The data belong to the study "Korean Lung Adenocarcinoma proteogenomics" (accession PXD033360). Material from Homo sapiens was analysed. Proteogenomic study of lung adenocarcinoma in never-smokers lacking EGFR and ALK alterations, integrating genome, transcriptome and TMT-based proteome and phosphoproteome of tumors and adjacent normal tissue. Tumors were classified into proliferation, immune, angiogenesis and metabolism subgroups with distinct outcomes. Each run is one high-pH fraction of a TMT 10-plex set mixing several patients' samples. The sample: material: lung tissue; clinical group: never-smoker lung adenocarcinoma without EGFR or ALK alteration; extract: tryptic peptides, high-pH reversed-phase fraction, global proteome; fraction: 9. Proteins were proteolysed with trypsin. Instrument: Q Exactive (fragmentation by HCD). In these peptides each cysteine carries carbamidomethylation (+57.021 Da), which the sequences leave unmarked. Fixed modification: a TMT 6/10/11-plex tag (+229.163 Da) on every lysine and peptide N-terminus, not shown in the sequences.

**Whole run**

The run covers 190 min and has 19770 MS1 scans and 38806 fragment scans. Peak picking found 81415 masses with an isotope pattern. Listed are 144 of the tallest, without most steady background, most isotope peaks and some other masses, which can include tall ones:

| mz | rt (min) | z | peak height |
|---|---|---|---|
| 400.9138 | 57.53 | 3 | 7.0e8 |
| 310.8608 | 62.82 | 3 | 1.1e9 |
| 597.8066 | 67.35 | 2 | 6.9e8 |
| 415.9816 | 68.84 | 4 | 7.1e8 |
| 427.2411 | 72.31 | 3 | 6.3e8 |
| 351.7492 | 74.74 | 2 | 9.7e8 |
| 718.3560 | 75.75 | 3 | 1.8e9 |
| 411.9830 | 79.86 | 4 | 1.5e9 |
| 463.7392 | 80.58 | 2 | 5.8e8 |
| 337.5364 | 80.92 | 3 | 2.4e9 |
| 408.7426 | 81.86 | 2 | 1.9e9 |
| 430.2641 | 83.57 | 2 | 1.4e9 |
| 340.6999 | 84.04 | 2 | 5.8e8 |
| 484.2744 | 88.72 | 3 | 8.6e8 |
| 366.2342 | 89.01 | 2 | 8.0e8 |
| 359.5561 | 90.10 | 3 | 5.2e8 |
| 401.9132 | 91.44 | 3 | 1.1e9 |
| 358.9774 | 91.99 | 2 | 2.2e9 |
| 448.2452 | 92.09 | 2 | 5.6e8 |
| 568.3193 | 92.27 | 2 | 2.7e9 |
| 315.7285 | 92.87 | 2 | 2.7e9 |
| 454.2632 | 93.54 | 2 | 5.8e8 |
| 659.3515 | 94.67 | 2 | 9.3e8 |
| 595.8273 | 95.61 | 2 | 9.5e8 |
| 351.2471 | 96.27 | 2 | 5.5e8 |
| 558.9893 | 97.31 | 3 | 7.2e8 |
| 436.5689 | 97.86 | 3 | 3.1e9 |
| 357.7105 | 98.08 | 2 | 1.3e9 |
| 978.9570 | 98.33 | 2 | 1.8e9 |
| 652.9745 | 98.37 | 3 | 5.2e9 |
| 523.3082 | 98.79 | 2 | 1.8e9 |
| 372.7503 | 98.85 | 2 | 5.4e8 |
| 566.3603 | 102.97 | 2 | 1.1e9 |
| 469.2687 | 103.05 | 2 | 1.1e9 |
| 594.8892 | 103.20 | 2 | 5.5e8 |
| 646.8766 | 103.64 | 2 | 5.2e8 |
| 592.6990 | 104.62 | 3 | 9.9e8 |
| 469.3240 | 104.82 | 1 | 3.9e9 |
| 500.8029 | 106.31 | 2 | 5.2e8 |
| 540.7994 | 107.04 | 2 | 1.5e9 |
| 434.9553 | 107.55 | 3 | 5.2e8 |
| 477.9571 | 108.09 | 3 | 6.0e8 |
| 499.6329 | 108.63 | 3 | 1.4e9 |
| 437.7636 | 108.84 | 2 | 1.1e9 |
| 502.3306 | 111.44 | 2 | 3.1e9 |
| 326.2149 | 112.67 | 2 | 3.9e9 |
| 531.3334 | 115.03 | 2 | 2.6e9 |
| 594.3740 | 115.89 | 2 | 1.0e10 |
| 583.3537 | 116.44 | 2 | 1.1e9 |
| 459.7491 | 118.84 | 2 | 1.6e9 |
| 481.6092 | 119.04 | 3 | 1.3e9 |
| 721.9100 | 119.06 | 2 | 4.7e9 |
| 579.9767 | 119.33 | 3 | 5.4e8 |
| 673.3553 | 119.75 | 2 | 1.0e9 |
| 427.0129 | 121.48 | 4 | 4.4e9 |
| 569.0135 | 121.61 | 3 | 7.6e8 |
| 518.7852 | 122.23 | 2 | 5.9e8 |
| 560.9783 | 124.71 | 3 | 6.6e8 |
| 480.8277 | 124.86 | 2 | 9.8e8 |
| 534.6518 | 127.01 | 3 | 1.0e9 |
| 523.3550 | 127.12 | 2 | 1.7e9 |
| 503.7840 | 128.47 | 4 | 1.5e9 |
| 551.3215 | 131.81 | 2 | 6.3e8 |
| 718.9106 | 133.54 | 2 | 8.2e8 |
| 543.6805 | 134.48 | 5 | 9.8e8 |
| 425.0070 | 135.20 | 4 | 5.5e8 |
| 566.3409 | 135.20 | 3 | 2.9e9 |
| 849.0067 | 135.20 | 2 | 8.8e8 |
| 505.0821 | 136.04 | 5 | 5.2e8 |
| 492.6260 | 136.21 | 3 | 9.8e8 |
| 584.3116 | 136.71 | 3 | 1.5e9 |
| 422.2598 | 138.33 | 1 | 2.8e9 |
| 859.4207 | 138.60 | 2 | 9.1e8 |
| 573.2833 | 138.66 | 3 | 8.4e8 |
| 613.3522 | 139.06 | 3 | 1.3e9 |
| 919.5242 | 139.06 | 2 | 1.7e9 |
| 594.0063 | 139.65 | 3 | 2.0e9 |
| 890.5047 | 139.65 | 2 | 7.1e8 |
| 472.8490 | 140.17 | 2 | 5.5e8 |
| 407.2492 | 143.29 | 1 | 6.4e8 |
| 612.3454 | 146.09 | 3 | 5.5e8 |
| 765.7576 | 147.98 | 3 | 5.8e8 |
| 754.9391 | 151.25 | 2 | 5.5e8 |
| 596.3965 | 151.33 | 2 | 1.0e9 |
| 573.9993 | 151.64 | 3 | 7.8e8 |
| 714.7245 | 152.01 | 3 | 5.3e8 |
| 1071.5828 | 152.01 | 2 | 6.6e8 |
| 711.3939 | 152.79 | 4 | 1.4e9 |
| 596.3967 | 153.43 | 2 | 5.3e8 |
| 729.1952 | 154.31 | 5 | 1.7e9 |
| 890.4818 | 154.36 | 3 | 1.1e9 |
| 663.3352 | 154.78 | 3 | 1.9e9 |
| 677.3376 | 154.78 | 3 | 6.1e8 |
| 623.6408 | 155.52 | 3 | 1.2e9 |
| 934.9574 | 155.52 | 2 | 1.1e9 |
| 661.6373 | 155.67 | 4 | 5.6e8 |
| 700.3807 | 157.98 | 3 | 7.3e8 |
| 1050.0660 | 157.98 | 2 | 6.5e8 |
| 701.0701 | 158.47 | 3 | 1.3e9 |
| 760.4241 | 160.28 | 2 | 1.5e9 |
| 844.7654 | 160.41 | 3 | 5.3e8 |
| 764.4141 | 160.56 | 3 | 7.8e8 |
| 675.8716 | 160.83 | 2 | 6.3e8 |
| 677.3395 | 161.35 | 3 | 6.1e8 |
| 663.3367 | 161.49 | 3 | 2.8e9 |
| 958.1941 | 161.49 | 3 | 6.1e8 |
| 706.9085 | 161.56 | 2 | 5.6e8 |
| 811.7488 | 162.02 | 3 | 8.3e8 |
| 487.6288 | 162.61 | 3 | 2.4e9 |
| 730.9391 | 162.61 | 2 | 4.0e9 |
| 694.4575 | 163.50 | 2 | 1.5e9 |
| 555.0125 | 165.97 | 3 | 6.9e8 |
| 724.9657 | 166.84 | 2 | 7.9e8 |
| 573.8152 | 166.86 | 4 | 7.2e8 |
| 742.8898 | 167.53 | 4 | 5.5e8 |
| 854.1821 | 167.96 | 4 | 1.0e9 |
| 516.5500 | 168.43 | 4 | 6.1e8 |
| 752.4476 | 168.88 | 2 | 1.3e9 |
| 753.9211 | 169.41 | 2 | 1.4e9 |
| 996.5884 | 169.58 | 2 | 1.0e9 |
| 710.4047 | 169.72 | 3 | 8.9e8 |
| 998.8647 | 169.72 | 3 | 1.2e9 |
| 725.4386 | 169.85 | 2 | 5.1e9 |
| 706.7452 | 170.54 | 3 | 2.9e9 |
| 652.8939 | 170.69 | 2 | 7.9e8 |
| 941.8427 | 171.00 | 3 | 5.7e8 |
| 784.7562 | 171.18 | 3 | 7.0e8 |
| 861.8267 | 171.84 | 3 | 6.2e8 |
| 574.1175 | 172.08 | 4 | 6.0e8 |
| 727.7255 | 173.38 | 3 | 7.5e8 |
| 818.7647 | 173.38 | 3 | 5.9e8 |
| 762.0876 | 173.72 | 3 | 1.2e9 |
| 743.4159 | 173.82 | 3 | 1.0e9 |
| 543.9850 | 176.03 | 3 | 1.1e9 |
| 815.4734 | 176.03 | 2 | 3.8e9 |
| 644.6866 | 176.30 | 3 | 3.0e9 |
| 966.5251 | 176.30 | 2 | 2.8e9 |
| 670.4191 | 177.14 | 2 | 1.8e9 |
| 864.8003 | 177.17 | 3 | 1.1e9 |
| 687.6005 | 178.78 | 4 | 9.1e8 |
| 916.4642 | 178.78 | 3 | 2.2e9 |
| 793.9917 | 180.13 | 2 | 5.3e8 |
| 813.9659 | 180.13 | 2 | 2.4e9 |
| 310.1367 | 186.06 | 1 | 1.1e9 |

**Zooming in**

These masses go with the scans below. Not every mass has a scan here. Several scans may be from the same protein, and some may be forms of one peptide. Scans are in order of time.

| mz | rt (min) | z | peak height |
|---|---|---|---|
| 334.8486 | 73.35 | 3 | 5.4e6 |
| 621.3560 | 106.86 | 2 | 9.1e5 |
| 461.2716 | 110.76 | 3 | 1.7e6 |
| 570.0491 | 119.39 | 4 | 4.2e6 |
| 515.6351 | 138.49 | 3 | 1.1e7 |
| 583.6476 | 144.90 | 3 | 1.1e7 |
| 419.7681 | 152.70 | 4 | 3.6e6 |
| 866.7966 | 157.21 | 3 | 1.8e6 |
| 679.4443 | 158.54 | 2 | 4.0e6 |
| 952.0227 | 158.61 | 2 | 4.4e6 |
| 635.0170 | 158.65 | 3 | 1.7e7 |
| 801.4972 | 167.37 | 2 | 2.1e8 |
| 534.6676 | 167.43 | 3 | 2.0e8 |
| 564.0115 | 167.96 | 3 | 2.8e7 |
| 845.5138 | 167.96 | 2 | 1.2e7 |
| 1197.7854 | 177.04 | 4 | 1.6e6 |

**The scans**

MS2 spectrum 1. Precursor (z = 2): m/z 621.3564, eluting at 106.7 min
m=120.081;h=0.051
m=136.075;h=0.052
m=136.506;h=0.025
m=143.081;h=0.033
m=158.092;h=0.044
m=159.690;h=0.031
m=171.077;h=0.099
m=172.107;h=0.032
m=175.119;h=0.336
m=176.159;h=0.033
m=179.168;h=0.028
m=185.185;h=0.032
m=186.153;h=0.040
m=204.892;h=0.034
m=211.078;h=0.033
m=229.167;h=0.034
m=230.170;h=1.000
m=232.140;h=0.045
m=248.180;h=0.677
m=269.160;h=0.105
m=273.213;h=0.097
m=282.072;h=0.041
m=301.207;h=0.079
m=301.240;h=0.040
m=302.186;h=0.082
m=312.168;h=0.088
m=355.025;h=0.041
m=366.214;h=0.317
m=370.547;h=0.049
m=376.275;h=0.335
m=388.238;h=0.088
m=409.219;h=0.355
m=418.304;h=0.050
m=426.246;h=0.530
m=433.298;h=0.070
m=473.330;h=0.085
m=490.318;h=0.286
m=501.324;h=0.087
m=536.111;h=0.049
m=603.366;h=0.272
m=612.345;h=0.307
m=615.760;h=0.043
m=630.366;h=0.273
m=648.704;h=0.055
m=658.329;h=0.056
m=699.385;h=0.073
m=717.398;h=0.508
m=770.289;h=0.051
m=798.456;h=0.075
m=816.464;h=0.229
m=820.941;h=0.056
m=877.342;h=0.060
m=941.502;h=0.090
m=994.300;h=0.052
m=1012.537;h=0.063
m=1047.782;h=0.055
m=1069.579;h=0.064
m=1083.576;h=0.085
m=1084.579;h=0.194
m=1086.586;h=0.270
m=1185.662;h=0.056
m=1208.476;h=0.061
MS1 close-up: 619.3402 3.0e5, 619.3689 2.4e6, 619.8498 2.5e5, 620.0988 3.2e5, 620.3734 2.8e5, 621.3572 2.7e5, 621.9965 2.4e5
Sequence: ASLESVPPGR (0.99)
Peak identities: y1-NH3 (158.092) | y1 (175.119) | intact tag (230.170) | y2 (232.140) | a1 (273.213) | b1 (301.207) | y3-NH3 (312.168) | b2 (388.238) | y4-NH3 (409.219) | y4 (426.246) | a3 (473.330) | b3 (501.324) | y6 (612.345) | b4 (630.366) | b5-H2O (699.385) | b5 (717.398) | b6-H2O (798.456) | b6 (816.464) | y9 (941.502)

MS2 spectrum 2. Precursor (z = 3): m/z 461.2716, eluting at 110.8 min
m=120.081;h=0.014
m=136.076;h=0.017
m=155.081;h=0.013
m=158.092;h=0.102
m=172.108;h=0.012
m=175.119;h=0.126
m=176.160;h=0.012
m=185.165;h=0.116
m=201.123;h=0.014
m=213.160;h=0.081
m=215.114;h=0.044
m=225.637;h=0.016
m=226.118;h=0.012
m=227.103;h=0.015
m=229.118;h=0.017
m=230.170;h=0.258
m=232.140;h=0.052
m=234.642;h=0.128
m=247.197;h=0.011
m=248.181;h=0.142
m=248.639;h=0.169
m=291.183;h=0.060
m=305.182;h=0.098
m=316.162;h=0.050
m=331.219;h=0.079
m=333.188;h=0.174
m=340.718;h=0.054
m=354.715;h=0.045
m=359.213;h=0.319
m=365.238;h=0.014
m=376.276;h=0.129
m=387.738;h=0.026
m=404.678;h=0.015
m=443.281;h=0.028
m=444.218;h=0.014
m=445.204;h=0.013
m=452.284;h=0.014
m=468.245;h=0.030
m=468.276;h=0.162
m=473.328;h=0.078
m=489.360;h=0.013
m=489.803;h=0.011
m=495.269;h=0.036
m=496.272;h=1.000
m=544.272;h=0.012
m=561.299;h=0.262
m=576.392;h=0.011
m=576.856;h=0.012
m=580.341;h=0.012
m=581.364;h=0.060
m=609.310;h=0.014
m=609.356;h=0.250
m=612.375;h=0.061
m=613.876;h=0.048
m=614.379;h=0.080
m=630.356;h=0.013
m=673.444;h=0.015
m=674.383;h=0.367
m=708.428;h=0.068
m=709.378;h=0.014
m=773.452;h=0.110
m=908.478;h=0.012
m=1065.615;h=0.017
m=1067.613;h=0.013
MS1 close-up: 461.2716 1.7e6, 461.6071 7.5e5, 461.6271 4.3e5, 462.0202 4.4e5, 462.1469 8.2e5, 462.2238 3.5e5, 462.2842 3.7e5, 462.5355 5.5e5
Sequence: EHLVLVETGR (0.99)
Peak identities: y1-NH3 (158.092) | y1 (175.119) | int LV-CO (185.165) | int VE-CO (201.123) | int LV (213.160) | y2-NH3 (215.114) | int VE (229.118) | intact tag (230.170) | y2 (232.140) | b2^2+ (248.639) | b3^2+ (305.182) | y3-NH3 (316.162) | a1 (331.219) | y3 (333.188) | b4^2+ (354.715) | b1 (359.213) | y4-H2O (444.218) | y4-NH3 (445.204) | a2 (468.276) | b2 (496.272) | y5-NH3 (544.272) | y5 (561.299) | a3 (581.364) | b3 (609.356) | y6 (674.383) | b4 (708.428) | y7 (773.452)

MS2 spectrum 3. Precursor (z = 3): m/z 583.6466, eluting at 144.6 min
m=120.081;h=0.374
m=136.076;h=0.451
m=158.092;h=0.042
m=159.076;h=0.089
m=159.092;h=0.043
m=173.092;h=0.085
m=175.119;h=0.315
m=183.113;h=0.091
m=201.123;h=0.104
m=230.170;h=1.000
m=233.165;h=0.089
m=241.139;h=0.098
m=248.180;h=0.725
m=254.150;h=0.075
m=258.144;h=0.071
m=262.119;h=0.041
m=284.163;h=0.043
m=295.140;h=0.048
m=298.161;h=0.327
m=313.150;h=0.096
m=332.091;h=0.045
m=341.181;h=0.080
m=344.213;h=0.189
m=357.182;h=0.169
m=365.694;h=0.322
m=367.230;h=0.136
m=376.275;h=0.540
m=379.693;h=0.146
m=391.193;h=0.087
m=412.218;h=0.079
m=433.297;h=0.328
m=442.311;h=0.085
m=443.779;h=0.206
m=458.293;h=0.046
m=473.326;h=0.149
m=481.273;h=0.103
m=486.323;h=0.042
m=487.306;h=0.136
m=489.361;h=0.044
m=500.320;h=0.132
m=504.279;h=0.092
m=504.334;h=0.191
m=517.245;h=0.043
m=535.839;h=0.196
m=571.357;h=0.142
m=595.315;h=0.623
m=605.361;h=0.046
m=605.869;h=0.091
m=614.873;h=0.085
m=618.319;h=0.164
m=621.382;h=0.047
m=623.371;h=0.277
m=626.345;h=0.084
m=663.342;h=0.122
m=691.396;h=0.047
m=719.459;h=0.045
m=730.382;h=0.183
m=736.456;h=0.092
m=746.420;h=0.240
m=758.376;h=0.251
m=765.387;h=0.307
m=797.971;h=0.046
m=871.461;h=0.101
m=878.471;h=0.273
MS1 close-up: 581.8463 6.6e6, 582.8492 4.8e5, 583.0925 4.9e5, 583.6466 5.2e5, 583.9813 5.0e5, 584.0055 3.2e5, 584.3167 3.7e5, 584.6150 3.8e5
Sequence: HGGNYLLFNLSER (0.99)
Peak identities: Imm-F (120.081) | Imm-Y (136.076) | y1-NH3 (158.092) | y1 (175.119) | intact tag (230.170) | b3^2+ (241.139) | b4^2+ (298.161) | b1 (367.230) | b5^2+ (379.693) | y3 (391.193) | b3 (481.273) | y4 (504.279) | b4 (595.315) | y5 (618.319) | y11^2+ (663.342) | a5 (730.382) | b5 (758.376) | y6 (765.387) | b6 (871.461) | y7 (878.471)

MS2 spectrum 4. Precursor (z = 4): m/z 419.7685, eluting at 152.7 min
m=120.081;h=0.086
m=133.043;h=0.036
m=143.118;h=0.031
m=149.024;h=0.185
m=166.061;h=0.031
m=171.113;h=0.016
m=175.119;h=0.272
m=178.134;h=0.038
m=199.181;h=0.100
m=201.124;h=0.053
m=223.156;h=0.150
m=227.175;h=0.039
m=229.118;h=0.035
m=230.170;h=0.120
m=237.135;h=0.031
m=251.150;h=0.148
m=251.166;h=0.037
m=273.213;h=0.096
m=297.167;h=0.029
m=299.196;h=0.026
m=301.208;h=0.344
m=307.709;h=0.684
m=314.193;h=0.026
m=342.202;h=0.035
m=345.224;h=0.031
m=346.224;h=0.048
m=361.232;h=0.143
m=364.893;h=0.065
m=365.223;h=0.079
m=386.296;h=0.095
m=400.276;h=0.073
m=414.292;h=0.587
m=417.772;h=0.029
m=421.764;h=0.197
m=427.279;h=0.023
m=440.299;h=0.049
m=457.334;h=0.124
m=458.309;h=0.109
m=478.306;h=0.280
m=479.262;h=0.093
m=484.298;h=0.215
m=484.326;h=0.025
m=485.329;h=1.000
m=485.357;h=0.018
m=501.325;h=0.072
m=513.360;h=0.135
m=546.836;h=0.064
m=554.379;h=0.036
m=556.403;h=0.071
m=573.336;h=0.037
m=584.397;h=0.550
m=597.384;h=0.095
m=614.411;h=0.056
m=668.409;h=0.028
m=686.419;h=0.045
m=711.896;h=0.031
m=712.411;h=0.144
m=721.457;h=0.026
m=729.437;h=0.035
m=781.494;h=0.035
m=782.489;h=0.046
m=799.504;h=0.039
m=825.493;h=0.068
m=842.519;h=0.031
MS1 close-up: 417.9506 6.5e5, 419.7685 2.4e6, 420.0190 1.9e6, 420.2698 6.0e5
Sequence: ALAVHLLDLGLRR (0.99)
Peak identities: int AV-CO (143.118) | int AV (171.113) | y1 (175.119) | int LL-CO (199.181) | int LD-CO (201.124) | int HL-CO (223.156) | int LL (227.175) | int LD (229.118) | intact tag (230.170) | int VH (237.135) | int HL (251.150) | y4^2+ (251.166) | a1 (273.213) | y5-NH3^2+ (299.196) | b1 (301.208) | y5^2+ (307.709) | y2-NH3 (314.193) | int LLD (342.202) | b5^2+ (361.232) | y9^3+ (364.893) | y6^2+ (365.223) | a2 (386.296) | b2 (414.292) | b6^2+ (417.772) | y7^2+ (421.764) | y3-NH3 (427.279) | int LGLR (440.299) | a3 (457.334) | y8^2+ (478.306) | int HLLD (479.262) | y4-NH3 (484.298) | b3 (485.329) | y4 (501.325) | y9^2+ (546.836) | a4 (556.403) | b4 (584.397) | y5-NH3 (597.384) | y5 (614.411) | y6-NH3 (712.411) | b5 (721.457) | y6 (729.437) | y7-NH3 (825.493) | y7 (842.519)

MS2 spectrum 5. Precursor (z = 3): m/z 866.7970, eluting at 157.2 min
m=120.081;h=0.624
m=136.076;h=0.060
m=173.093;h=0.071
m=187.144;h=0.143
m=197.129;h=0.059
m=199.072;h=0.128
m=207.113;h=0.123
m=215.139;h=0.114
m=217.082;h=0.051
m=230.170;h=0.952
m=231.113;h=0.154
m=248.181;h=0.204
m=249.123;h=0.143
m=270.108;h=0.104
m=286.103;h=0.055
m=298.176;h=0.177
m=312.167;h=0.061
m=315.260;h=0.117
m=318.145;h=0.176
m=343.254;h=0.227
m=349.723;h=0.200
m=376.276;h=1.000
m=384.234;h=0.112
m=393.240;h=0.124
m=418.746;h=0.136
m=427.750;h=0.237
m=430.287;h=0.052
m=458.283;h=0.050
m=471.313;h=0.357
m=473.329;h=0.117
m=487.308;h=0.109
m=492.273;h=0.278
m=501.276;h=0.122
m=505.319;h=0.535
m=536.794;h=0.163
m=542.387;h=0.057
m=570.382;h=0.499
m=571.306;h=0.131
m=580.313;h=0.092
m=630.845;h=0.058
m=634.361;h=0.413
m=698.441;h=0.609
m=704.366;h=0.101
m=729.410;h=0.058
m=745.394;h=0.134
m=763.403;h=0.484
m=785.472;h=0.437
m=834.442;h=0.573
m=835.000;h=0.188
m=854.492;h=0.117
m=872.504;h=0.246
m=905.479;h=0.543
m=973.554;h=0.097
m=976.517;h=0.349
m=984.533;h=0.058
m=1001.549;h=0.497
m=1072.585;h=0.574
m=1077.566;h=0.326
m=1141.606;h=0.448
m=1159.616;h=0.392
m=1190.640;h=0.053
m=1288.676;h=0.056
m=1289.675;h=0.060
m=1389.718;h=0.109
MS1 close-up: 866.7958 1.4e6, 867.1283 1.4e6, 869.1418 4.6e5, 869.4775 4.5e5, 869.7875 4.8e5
Sequence: IQVQSSEASFTLTAAAEEEK via the M+1 peak (0.99)
Peak identities: Imm-F (120.081) | int TA (173.093) | int TL-CO (187.144) | int TL-H2O (197.129) | int SE-H2O (199.072) | int TL (215.139) | int SE (217.082) | intact tag (230.170) | int FT-H2O (231.113) | int FT (249.123) | a1 (315.260) | b1 (343.254) | y1 (376.276) | b2 (471.313) | y2-H2O (487.308) | y2 (505.319) | a3 (542.387) | b3 (570.382) | y3 (634.361) | b4 (698.441) | y4-H2O (745.394) | y4 (763.403) | b5 (785.472) | y5 (834.442) | b6-H2O (854.492) | b6 (872.504) | y6 (905.479) | a7 (973.554) | y7 (976.517) | b7 (1001.549) | b8 (1072.585) | y8 (1077.566) | b9-H2O (1141.606) | b9 (1159.616) | y9 (1190.640) | b10-H2O (1288.676) | b10-H2O isotope (1289.675) | b11-H2O (1389.718)

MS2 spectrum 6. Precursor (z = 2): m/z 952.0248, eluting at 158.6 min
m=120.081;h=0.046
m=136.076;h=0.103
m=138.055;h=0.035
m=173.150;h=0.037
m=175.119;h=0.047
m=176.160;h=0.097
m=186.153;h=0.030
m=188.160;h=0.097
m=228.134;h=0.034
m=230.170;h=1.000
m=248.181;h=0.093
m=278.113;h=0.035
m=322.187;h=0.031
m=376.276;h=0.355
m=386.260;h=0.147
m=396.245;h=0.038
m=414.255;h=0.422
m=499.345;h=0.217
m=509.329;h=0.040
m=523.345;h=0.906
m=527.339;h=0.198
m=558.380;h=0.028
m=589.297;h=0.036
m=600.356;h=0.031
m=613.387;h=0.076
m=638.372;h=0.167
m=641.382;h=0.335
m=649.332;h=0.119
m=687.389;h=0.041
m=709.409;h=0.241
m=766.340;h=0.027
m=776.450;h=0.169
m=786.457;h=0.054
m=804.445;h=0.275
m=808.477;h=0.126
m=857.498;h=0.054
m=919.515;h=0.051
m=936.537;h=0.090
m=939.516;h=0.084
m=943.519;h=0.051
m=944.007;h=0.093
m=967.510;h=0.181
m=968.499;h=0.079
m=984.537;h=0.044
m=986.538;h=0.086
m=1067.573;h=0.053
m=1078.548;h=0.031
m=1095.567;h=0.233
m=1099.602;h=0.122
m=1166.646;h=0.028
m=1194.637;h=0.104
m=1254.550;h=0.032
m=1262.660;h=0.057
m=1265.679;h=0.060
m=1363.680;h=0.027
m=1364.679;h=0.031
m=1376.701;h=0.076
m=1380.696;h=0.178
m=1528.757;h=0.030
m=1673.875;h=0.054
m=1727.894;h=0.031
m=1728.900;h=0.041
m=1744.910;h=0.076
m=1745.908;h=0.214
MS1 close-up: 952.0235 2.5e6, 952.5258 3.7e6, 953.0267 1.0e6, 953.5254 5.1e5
Sequence: PSINYYQVADFK (0.99)
Peak identities: Imm-F (120.081) | Imm-Y (136.076) | int IN (228.134) | intact tag (230.170) | int NY (278.113) | y1 (376.276) | a2 (386.260) | b2-H2O (396.245) | b2 (414.255) | a3 (499.345) | b3-H2O (509.329) | y2 (523.345) | b3 (527.339) | a4 (613.387) | y3 (638.372) | b4 (641.382) | y4 (709.409) | a5 (776.450) | b5 (804.445) | y5 (808.477) | y6-NH3 (919.515) | y6 (936.537) | a6 (939.516) | b6 (967.510) | a7 (1067.573) | b7-NH3 (1078.548) | b7 (1095.567) | y7 (1099.602) | a8 (1166.646) | b8 (1194.637) | y8 (1262.660) | b9 (1265.679) | b10-NH3 (1363.680) | b10-NH3 isotope (1364.679) | y9 (1376.701) | b10 (1380.696)

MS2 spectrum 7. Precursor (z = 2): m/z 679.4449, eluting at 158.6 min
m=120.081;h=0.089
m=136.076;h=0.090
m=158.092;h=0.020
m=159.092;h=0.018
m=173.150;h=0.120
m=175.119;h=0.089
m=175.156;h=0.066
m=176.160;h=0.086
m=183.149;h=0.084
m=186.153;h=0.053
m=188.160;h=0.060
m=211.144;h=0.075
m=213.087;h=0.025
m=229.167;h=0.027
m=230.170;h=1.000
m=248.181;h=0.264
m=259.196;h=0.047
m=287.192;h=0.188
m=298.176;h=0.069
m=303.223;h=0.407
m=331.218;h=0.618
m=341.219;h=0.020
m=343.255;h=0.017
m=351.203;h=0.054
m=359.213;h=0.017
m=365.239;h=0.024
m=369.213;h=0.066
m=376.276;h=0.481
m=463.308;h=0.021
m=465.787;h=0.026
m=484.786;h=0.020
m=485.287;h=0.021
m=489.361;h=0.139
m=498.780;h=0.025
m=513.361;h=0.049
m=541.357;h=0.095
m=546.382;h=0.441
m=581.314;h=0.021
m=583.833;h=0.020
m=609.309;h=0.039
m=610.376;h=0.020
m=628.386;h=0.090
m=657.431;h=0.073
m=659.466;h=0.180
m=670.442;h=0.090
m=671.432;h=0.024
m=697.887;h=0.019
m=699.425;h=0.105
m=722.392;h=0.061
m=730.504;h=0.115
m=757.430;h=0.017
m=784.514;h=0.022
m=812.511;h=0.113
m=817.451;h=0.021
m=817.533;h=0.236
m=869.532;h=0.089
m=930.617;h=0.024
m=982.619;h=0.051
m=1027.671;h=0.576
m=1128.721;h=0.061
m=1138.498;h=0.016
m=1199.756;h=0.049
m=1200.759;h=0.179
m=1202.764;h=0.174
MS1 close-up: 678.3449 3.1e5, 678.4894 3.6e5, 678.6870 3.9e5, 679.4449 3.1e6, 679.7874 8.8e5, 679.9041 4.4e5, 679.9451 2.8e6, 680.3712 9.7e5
Sequence: TPLSALGLK (0.99)
Peak identities: int PL-CO (183.149) | int PL (211.144) | intact tag (230.170) | int PLS (298.176) | a1 (303.223) | b1 (331.218) | int PLSA (369.213) | y1 (376.276) | y2 (489.361) | a3 (513.361) | b3 (541.357) | y3 (546.382) | b4-H2O (610.376) | b4 (628.386) | y4 (659.466) | precursor-H2O^2+ (670.442) | a5 (671.432) | b5 (699.425) | y5 (730.504) | a6 (784.514) | b6 (812.511) | y6 (817.533) | b7 (869.532) | y7 (930.617) | b8 (982.619) | y8 (1027.671)

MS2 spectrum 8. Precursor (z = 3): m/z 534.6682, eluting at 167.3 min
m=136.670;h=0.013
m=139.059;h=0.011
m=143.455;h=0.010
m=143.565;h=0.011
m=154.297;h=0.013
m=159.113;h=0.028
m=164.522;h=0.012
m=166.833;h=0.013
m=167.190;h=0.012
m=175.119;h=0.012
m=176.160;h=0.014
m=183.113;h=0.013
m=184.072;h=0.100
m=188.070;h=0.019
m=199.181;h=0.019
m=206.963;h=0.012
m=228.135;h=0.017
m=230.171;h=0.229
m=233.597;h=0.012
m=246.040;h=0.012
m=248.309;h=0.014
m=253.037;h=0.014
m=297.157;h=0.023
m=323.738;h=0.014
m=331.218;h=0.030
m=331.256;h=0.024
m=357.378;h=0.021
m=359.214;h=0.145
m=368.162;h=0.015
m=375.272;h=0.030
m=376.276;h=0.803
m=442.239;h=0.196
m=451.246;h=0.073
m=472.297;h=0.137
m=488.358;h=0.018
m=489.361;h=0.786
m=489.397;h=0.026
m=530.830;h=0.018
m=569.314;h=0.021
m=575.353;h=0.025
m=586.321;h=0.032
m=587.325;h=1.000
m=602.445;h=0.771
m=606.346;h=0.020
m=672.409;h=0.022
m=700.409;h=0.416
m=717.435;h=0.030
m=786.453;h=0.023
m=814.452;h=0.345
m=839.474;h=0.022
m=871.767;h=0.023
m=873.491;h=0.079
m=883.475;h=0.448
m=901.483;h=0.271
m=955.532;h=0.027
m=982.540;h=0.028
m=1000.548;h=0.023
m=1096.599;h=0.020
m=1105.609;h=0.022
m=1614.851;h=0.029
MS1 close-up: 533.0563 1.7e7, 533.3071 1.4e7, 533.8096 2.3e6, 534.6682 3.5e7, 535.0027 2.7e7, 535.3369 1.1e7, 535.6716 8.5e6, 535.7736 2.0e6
Sequence: ELDLNSVLLK (0.99)
Peak identities: int LN (228.135) | intact tag (230.171) | a1 (331.218) | b1 (359.214) | y1 (376.276) | b2 (472.297) | y2 (489.361) | b3-H2O (569.314) | b3 (587.325) | y3 (602.445) | b4 (700.409) | a5 (786.453) | b5 (814.452) | a6 (873.491) | b6-H2O (883.475) | b6 (901.483) | b7-H2O (982.540) | b7 (1000.548)

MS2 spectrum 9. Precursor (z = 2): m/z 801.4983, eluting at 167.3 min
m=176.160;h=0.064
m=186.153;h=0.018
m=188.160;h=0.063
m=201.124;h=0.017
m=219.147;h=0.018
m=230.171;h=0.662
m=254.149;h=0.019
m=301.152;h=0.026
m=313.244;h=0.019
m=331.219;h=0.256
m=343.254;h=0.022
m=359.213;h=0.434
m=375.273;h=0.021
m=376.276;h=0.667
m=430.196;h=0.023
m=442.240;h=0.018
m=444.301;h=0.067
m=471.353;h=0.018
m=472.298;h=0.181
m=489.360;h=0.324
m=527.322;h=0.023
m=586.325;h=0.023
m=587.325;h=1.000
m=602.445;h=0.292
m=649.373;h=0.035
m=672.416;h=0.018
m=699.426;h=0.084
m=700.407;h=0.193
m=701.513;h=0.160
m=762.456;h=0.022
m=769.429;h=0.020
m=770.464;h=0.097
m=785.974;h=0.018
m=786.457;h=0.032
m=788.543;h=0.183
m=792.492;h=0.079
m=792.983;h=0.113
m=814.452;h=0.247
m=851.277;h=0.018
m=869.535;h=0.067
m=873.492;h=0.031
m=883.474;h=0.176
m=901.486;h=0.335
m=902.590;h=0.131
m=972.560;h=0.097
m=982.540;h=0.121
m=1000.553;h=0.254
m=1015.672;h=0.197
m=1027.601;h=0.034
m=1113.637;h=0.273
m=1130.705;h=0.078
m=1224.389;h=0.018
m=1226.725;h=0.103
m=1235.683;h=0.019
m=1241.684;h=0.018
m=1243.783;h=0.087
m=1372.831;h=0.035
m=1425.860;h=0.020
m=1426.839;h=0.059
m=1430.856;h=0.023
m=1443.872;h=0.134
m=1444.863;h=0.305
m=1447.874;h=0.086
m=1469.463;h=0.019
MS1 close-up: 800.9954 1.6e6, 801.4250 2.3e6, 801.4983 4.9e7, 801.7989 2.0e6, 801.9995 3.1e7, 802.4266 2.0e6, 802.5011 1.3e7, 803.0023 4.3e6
The same neutral mass as scan 8, at another charge and at about the same time. Recurring here: scan 8's b3, b4, b5, b6, b7, y1, y2 and y3.
Sequence: ELDLNSVLLK (0.99)
Peak identities: intact tag (230.171) | int NSV (301.152) | a1 (331.219) | b1 (359.213) | y1 (376.276) | int DLNS (430.196) | a2 (444.301) | y2-H2O (471.353) | b2 (472.298) | y2 (489.360) | b3 (587.325) | y3 (602.445) | a4 (672.416) | b4 (700.407) | y4 (701.513) | a5 (786.457) | y5 (788.543) | precursor-H2O^2+ (792.492) | precursor-NH3^2+ (792.983) | b5 (814.452) | a6 (873.492) | b6-H2O (883.474) | b6 (901.486) | y6 (902.590) | a7 (972.560) | b7-H2O (982.540) | b7 (1000.553) | y7 (1015.672) | b8 (1113.637) | y8 (1130.705) | b9 (1226.725) | y9 (1243.783)

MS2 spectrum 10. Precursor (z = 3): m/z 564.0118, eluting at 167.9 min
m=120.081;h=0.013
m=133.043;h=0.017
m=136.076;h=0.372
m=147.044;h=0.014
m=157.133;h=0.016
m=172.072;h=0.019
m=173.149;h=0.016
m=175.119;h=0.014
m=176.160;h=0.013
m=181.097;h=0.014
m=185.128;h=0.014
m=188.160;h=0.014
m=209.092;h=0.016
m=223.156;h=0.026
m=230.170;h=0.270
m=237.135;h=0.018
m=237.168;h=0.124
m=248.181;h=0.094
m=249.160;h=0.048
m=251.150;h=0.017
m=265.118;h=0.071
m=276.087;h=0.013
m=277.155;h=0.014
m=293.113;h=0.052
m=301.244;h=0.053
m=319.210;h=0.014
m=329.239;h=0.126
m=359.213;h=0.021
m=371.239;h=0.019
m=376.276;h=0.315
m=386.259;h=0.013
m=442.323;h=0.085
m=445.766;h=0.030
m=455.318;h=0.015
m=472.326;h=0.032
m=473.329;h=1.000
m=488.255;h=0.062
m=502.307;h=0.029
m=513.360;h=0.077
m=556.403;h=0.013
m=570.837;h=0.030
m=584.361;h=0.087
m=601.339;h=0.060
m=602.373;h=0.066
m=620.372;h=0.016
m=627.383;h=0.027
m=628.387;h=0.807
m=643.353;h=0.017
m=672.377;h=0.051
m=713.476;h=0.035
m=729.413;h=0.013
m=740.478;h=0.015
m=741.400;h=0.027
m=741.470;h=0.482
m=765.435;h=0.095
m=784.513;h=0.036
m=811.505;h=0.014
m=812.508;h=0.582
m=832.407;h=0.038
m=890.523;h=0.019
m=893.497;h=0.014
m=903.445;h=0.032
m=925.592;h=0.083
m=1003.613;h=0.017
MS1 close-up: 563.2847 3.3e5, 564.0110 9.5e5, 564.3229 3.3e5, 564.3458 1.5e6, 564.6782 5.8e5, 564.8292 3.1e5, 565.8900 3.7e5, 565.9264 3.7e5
Sequence: VLADLAIYEPK (0.99)
Peak identities: Imm-Y (136.076) | int LA-CO (157.133) | int LA (185.128) | intact tag (230.170) | y2^2+ (237.168) | int IY-CO (249.160) | int YE-CO (265.118) | int IY (277.155) | int YE (293.113) | a1 (301.244) | b1 (329.239) | y1 (376.276) | b2 (442.323) | y2-H2O (455.318) | y2 (473.329) | b3 (513.360) | y3-H2O (584.361) | y3 (602.373) | b4 (628.387) | a5 (713.476) | b5 (741.470) | y4 (765.435) | a6 (784.513) | b6 (812.508) | b7 (925.592)

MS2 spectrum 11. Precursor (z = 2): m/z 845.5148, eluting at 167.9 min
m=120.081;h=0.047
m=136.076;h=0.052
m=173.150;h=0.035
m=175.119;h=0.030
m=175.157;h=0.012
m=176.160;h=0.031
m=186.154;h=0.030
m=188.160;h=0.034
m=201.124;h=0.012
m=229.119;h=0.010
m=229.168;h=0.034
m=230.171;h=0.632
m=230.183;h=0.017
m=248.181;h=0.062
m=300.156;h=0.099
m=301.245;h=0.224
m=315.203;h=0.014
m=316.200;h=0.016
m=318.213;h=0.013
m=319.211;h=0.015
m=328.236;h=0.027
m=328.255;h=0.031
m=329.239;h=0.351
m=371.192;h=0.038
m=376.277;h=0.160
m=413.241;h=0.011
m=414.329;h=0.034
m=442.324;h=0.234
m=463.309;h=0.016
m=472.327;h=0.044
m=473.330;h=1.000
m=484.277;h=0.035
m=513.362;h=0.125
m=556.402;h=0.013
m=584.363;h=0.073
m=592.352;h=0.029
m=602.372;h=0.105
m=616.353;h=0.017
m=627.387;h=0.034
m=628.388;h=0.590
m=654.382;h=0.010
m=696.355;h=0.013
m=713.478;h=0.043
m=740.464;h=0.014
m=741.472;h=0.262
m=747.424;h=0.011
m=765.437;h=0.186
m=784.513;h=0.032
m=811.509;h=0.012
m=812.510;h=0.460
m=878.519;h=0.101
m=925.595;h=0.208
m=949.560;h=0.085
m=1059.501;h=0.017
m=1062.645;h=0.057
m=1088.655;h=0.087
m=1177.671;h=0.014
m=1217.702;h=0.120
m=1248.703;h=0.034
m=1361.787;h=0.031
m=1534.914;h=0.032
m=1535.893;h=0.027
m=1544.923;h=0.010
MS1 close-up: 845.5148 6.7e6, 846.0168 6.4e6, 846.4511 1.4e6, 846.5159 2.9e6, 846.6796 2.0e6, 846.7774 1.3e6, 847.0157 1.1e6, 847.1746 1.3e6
The same neutral mass as scan 10, in a different charge state and at about the same time. Shared peaks include that scan's b4, b5, b6, b7, y1, y2, y3 and y4.
Sequence: VLADLAIYEPK (0.99)
Peak identities: Imm-Y (136.076) | int DL-CO (201.124) | int DL (229.119) | intact tag (230.171) | int LAD (300.156) | a1 (301.245) | b1 (329.239) | int ADLA (371.192) | y1 (376.277) | int LADL (413.241) | a2 (414.329) | b2 (442.324) | y2 (473.330) | b3 (513.362) | y3-H2O (584.363) | y3 (602.372) | b4 (628.388) | a5 (713.478) | b5 (741.472) | y4-H2O (747.424) | y4 (765.437) | a6 (784.513) | b6 (812.510) | y5 (878.519) | b7 (925.595) | y6 (949.560) | y7 (1062.645) | b8 (1088.655) | y8 (1177.671) | b9 (1217.702) | y9 (1248.703) | y10 (1361.787)

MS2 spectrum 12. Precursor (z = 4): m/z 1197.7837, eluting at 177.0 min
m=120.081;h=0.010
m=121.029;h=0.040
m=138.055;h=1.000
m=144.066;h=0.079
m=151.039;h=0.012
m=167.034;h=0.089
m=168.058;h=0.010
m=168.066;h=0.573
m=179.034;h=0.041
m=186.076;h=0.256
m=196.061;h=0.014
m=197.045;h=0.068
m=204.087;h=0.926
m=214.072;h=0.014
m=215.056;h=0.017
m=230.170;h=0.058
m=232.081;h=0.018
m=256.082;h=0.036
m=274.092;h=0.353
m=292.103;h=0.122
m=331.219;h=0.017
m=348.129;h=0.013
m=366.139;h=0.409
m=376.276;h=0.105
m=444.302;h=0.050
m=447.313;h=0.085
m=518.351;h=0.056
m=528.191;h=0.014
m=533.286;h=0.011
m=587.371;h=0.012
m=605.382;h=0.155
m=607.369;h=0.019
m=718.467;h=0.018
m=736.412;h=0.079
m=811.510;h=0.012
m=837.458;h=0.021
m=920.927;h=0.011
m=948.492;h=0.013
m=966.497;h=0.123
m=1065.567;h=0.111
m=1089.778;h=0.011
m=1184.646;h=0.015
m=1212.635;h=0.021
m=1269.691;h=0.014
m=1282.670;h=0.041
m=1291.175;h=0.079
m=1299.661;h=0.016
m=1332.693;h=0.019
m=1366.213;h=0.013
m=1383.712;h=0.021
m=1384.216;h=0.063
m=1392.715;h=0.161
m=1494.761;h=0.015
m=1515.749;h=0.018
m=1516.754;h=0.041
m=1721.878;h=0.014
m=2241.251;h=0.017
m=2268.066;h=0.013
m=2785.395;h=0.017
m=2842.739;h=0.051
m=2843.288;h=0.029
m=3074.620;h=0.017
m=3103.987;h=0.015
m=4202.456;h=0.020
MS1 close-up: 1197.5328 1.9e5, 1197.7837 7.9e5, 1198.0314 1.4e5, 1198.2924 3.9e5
Sequence: TLYETEVFSTDFSN(+2204.77)ISAAK via the M+2 peak (0.90)
Peak identities: Imm-F (120.081) | oxonium HexNAc fragment (138.055) | oxonium HexNAc fragment (144.066) | oxonium HexNAc-2H2O (168.066) | oxonium HexNAc-H2O (186.076) | oxonium HexNAc (204.087) | intact tag (230.170) | oxonium NeuAc-H2O (274.092) | oxonium NeuAc (292.103) | b1 (331.219) | oxonium HexHexNAc (366.139) | y1 (376.276) | b2 (444.302) | y2 (447.313) | y3 (518.351) | oxonium Hex2HexNAc (528.191) | y4-H2O (587.371) | y4 (605.382) | b3 (607.369) | y5 (718.467) | b4 (736.412) | b5 (837.458) | b6-H2O (948.492) | b6 (966.497) | b7 (1065.567) | a8 (1184.646) | b8 (1212.635) | Y0^2+ (1291.175) | b9 (1299.661) | Y1^2+ (1392.715) | b11 (1515.749) | b11 isotope (1516.754)

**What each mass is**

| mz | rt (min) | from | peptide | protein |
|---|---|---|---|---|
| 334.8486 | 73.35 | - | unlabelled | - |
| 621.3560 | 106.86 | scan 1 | ASLESVPPGR | TNS1 |
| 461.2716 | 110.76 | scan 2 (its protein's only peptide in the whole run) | EHLVLVETGR | ARAP3 (rests on one peptide) |
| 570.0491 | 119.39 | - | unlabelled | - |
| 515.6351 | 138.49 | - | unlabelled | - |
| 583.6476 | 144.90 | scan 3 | HGGNYLLFNLSER | TNS1 |
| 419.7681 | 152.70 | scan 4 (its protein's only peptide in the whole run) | ALAVHLLDLGLRR | DNAAF5 (rests on one peptide) |
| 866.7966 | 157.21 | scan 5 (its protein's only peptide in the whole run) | IQVQSSEASFTLTAAAEEEK via the M+1 peak | AKAP12 (rests on one peptide) |
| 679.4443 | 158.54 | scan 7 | TPLSALGLK | TNS1 |
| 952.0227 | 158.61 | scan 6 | PSINYYQVADFK | RNASET2 |
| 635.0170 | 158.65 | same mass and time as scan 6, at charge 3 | PSINYYQVADFK | RNASET2 |
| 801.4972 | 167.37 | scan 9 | ELDLNSVLLK | RNASET2 |
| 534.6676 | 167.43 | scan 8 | ELDLNSVLLK | RNASET2 |
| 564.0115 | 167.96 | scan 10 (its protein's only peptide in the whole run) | VLADLAIYEPK | MRPL20 (rests on one peptide) |
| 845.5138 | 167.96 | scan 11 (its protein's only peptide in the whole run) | VLADLAIYEPK | MRPL20 (rests on one peptide) |
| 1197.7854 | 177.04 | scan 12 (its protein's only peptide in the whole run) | TLYETEVFSTDFSN(+2204.77)ISAAK via the M+2 peak | SERPINA7 (rests on one peptide) |

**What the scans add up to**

- Scans 1, 3 and 7: 3 peptides of Tensin-1 (TNS1, Q9HBL0). These scans cover residues 176-188, 907-916 and 1103-1111 of its 1839 residues.
- Scans 6, 8 and 9: 2 peptides of Ribonuclease T2 (RNASET2, O00584). These scans cover residues 144-153 and 158-169 of its 256 residues.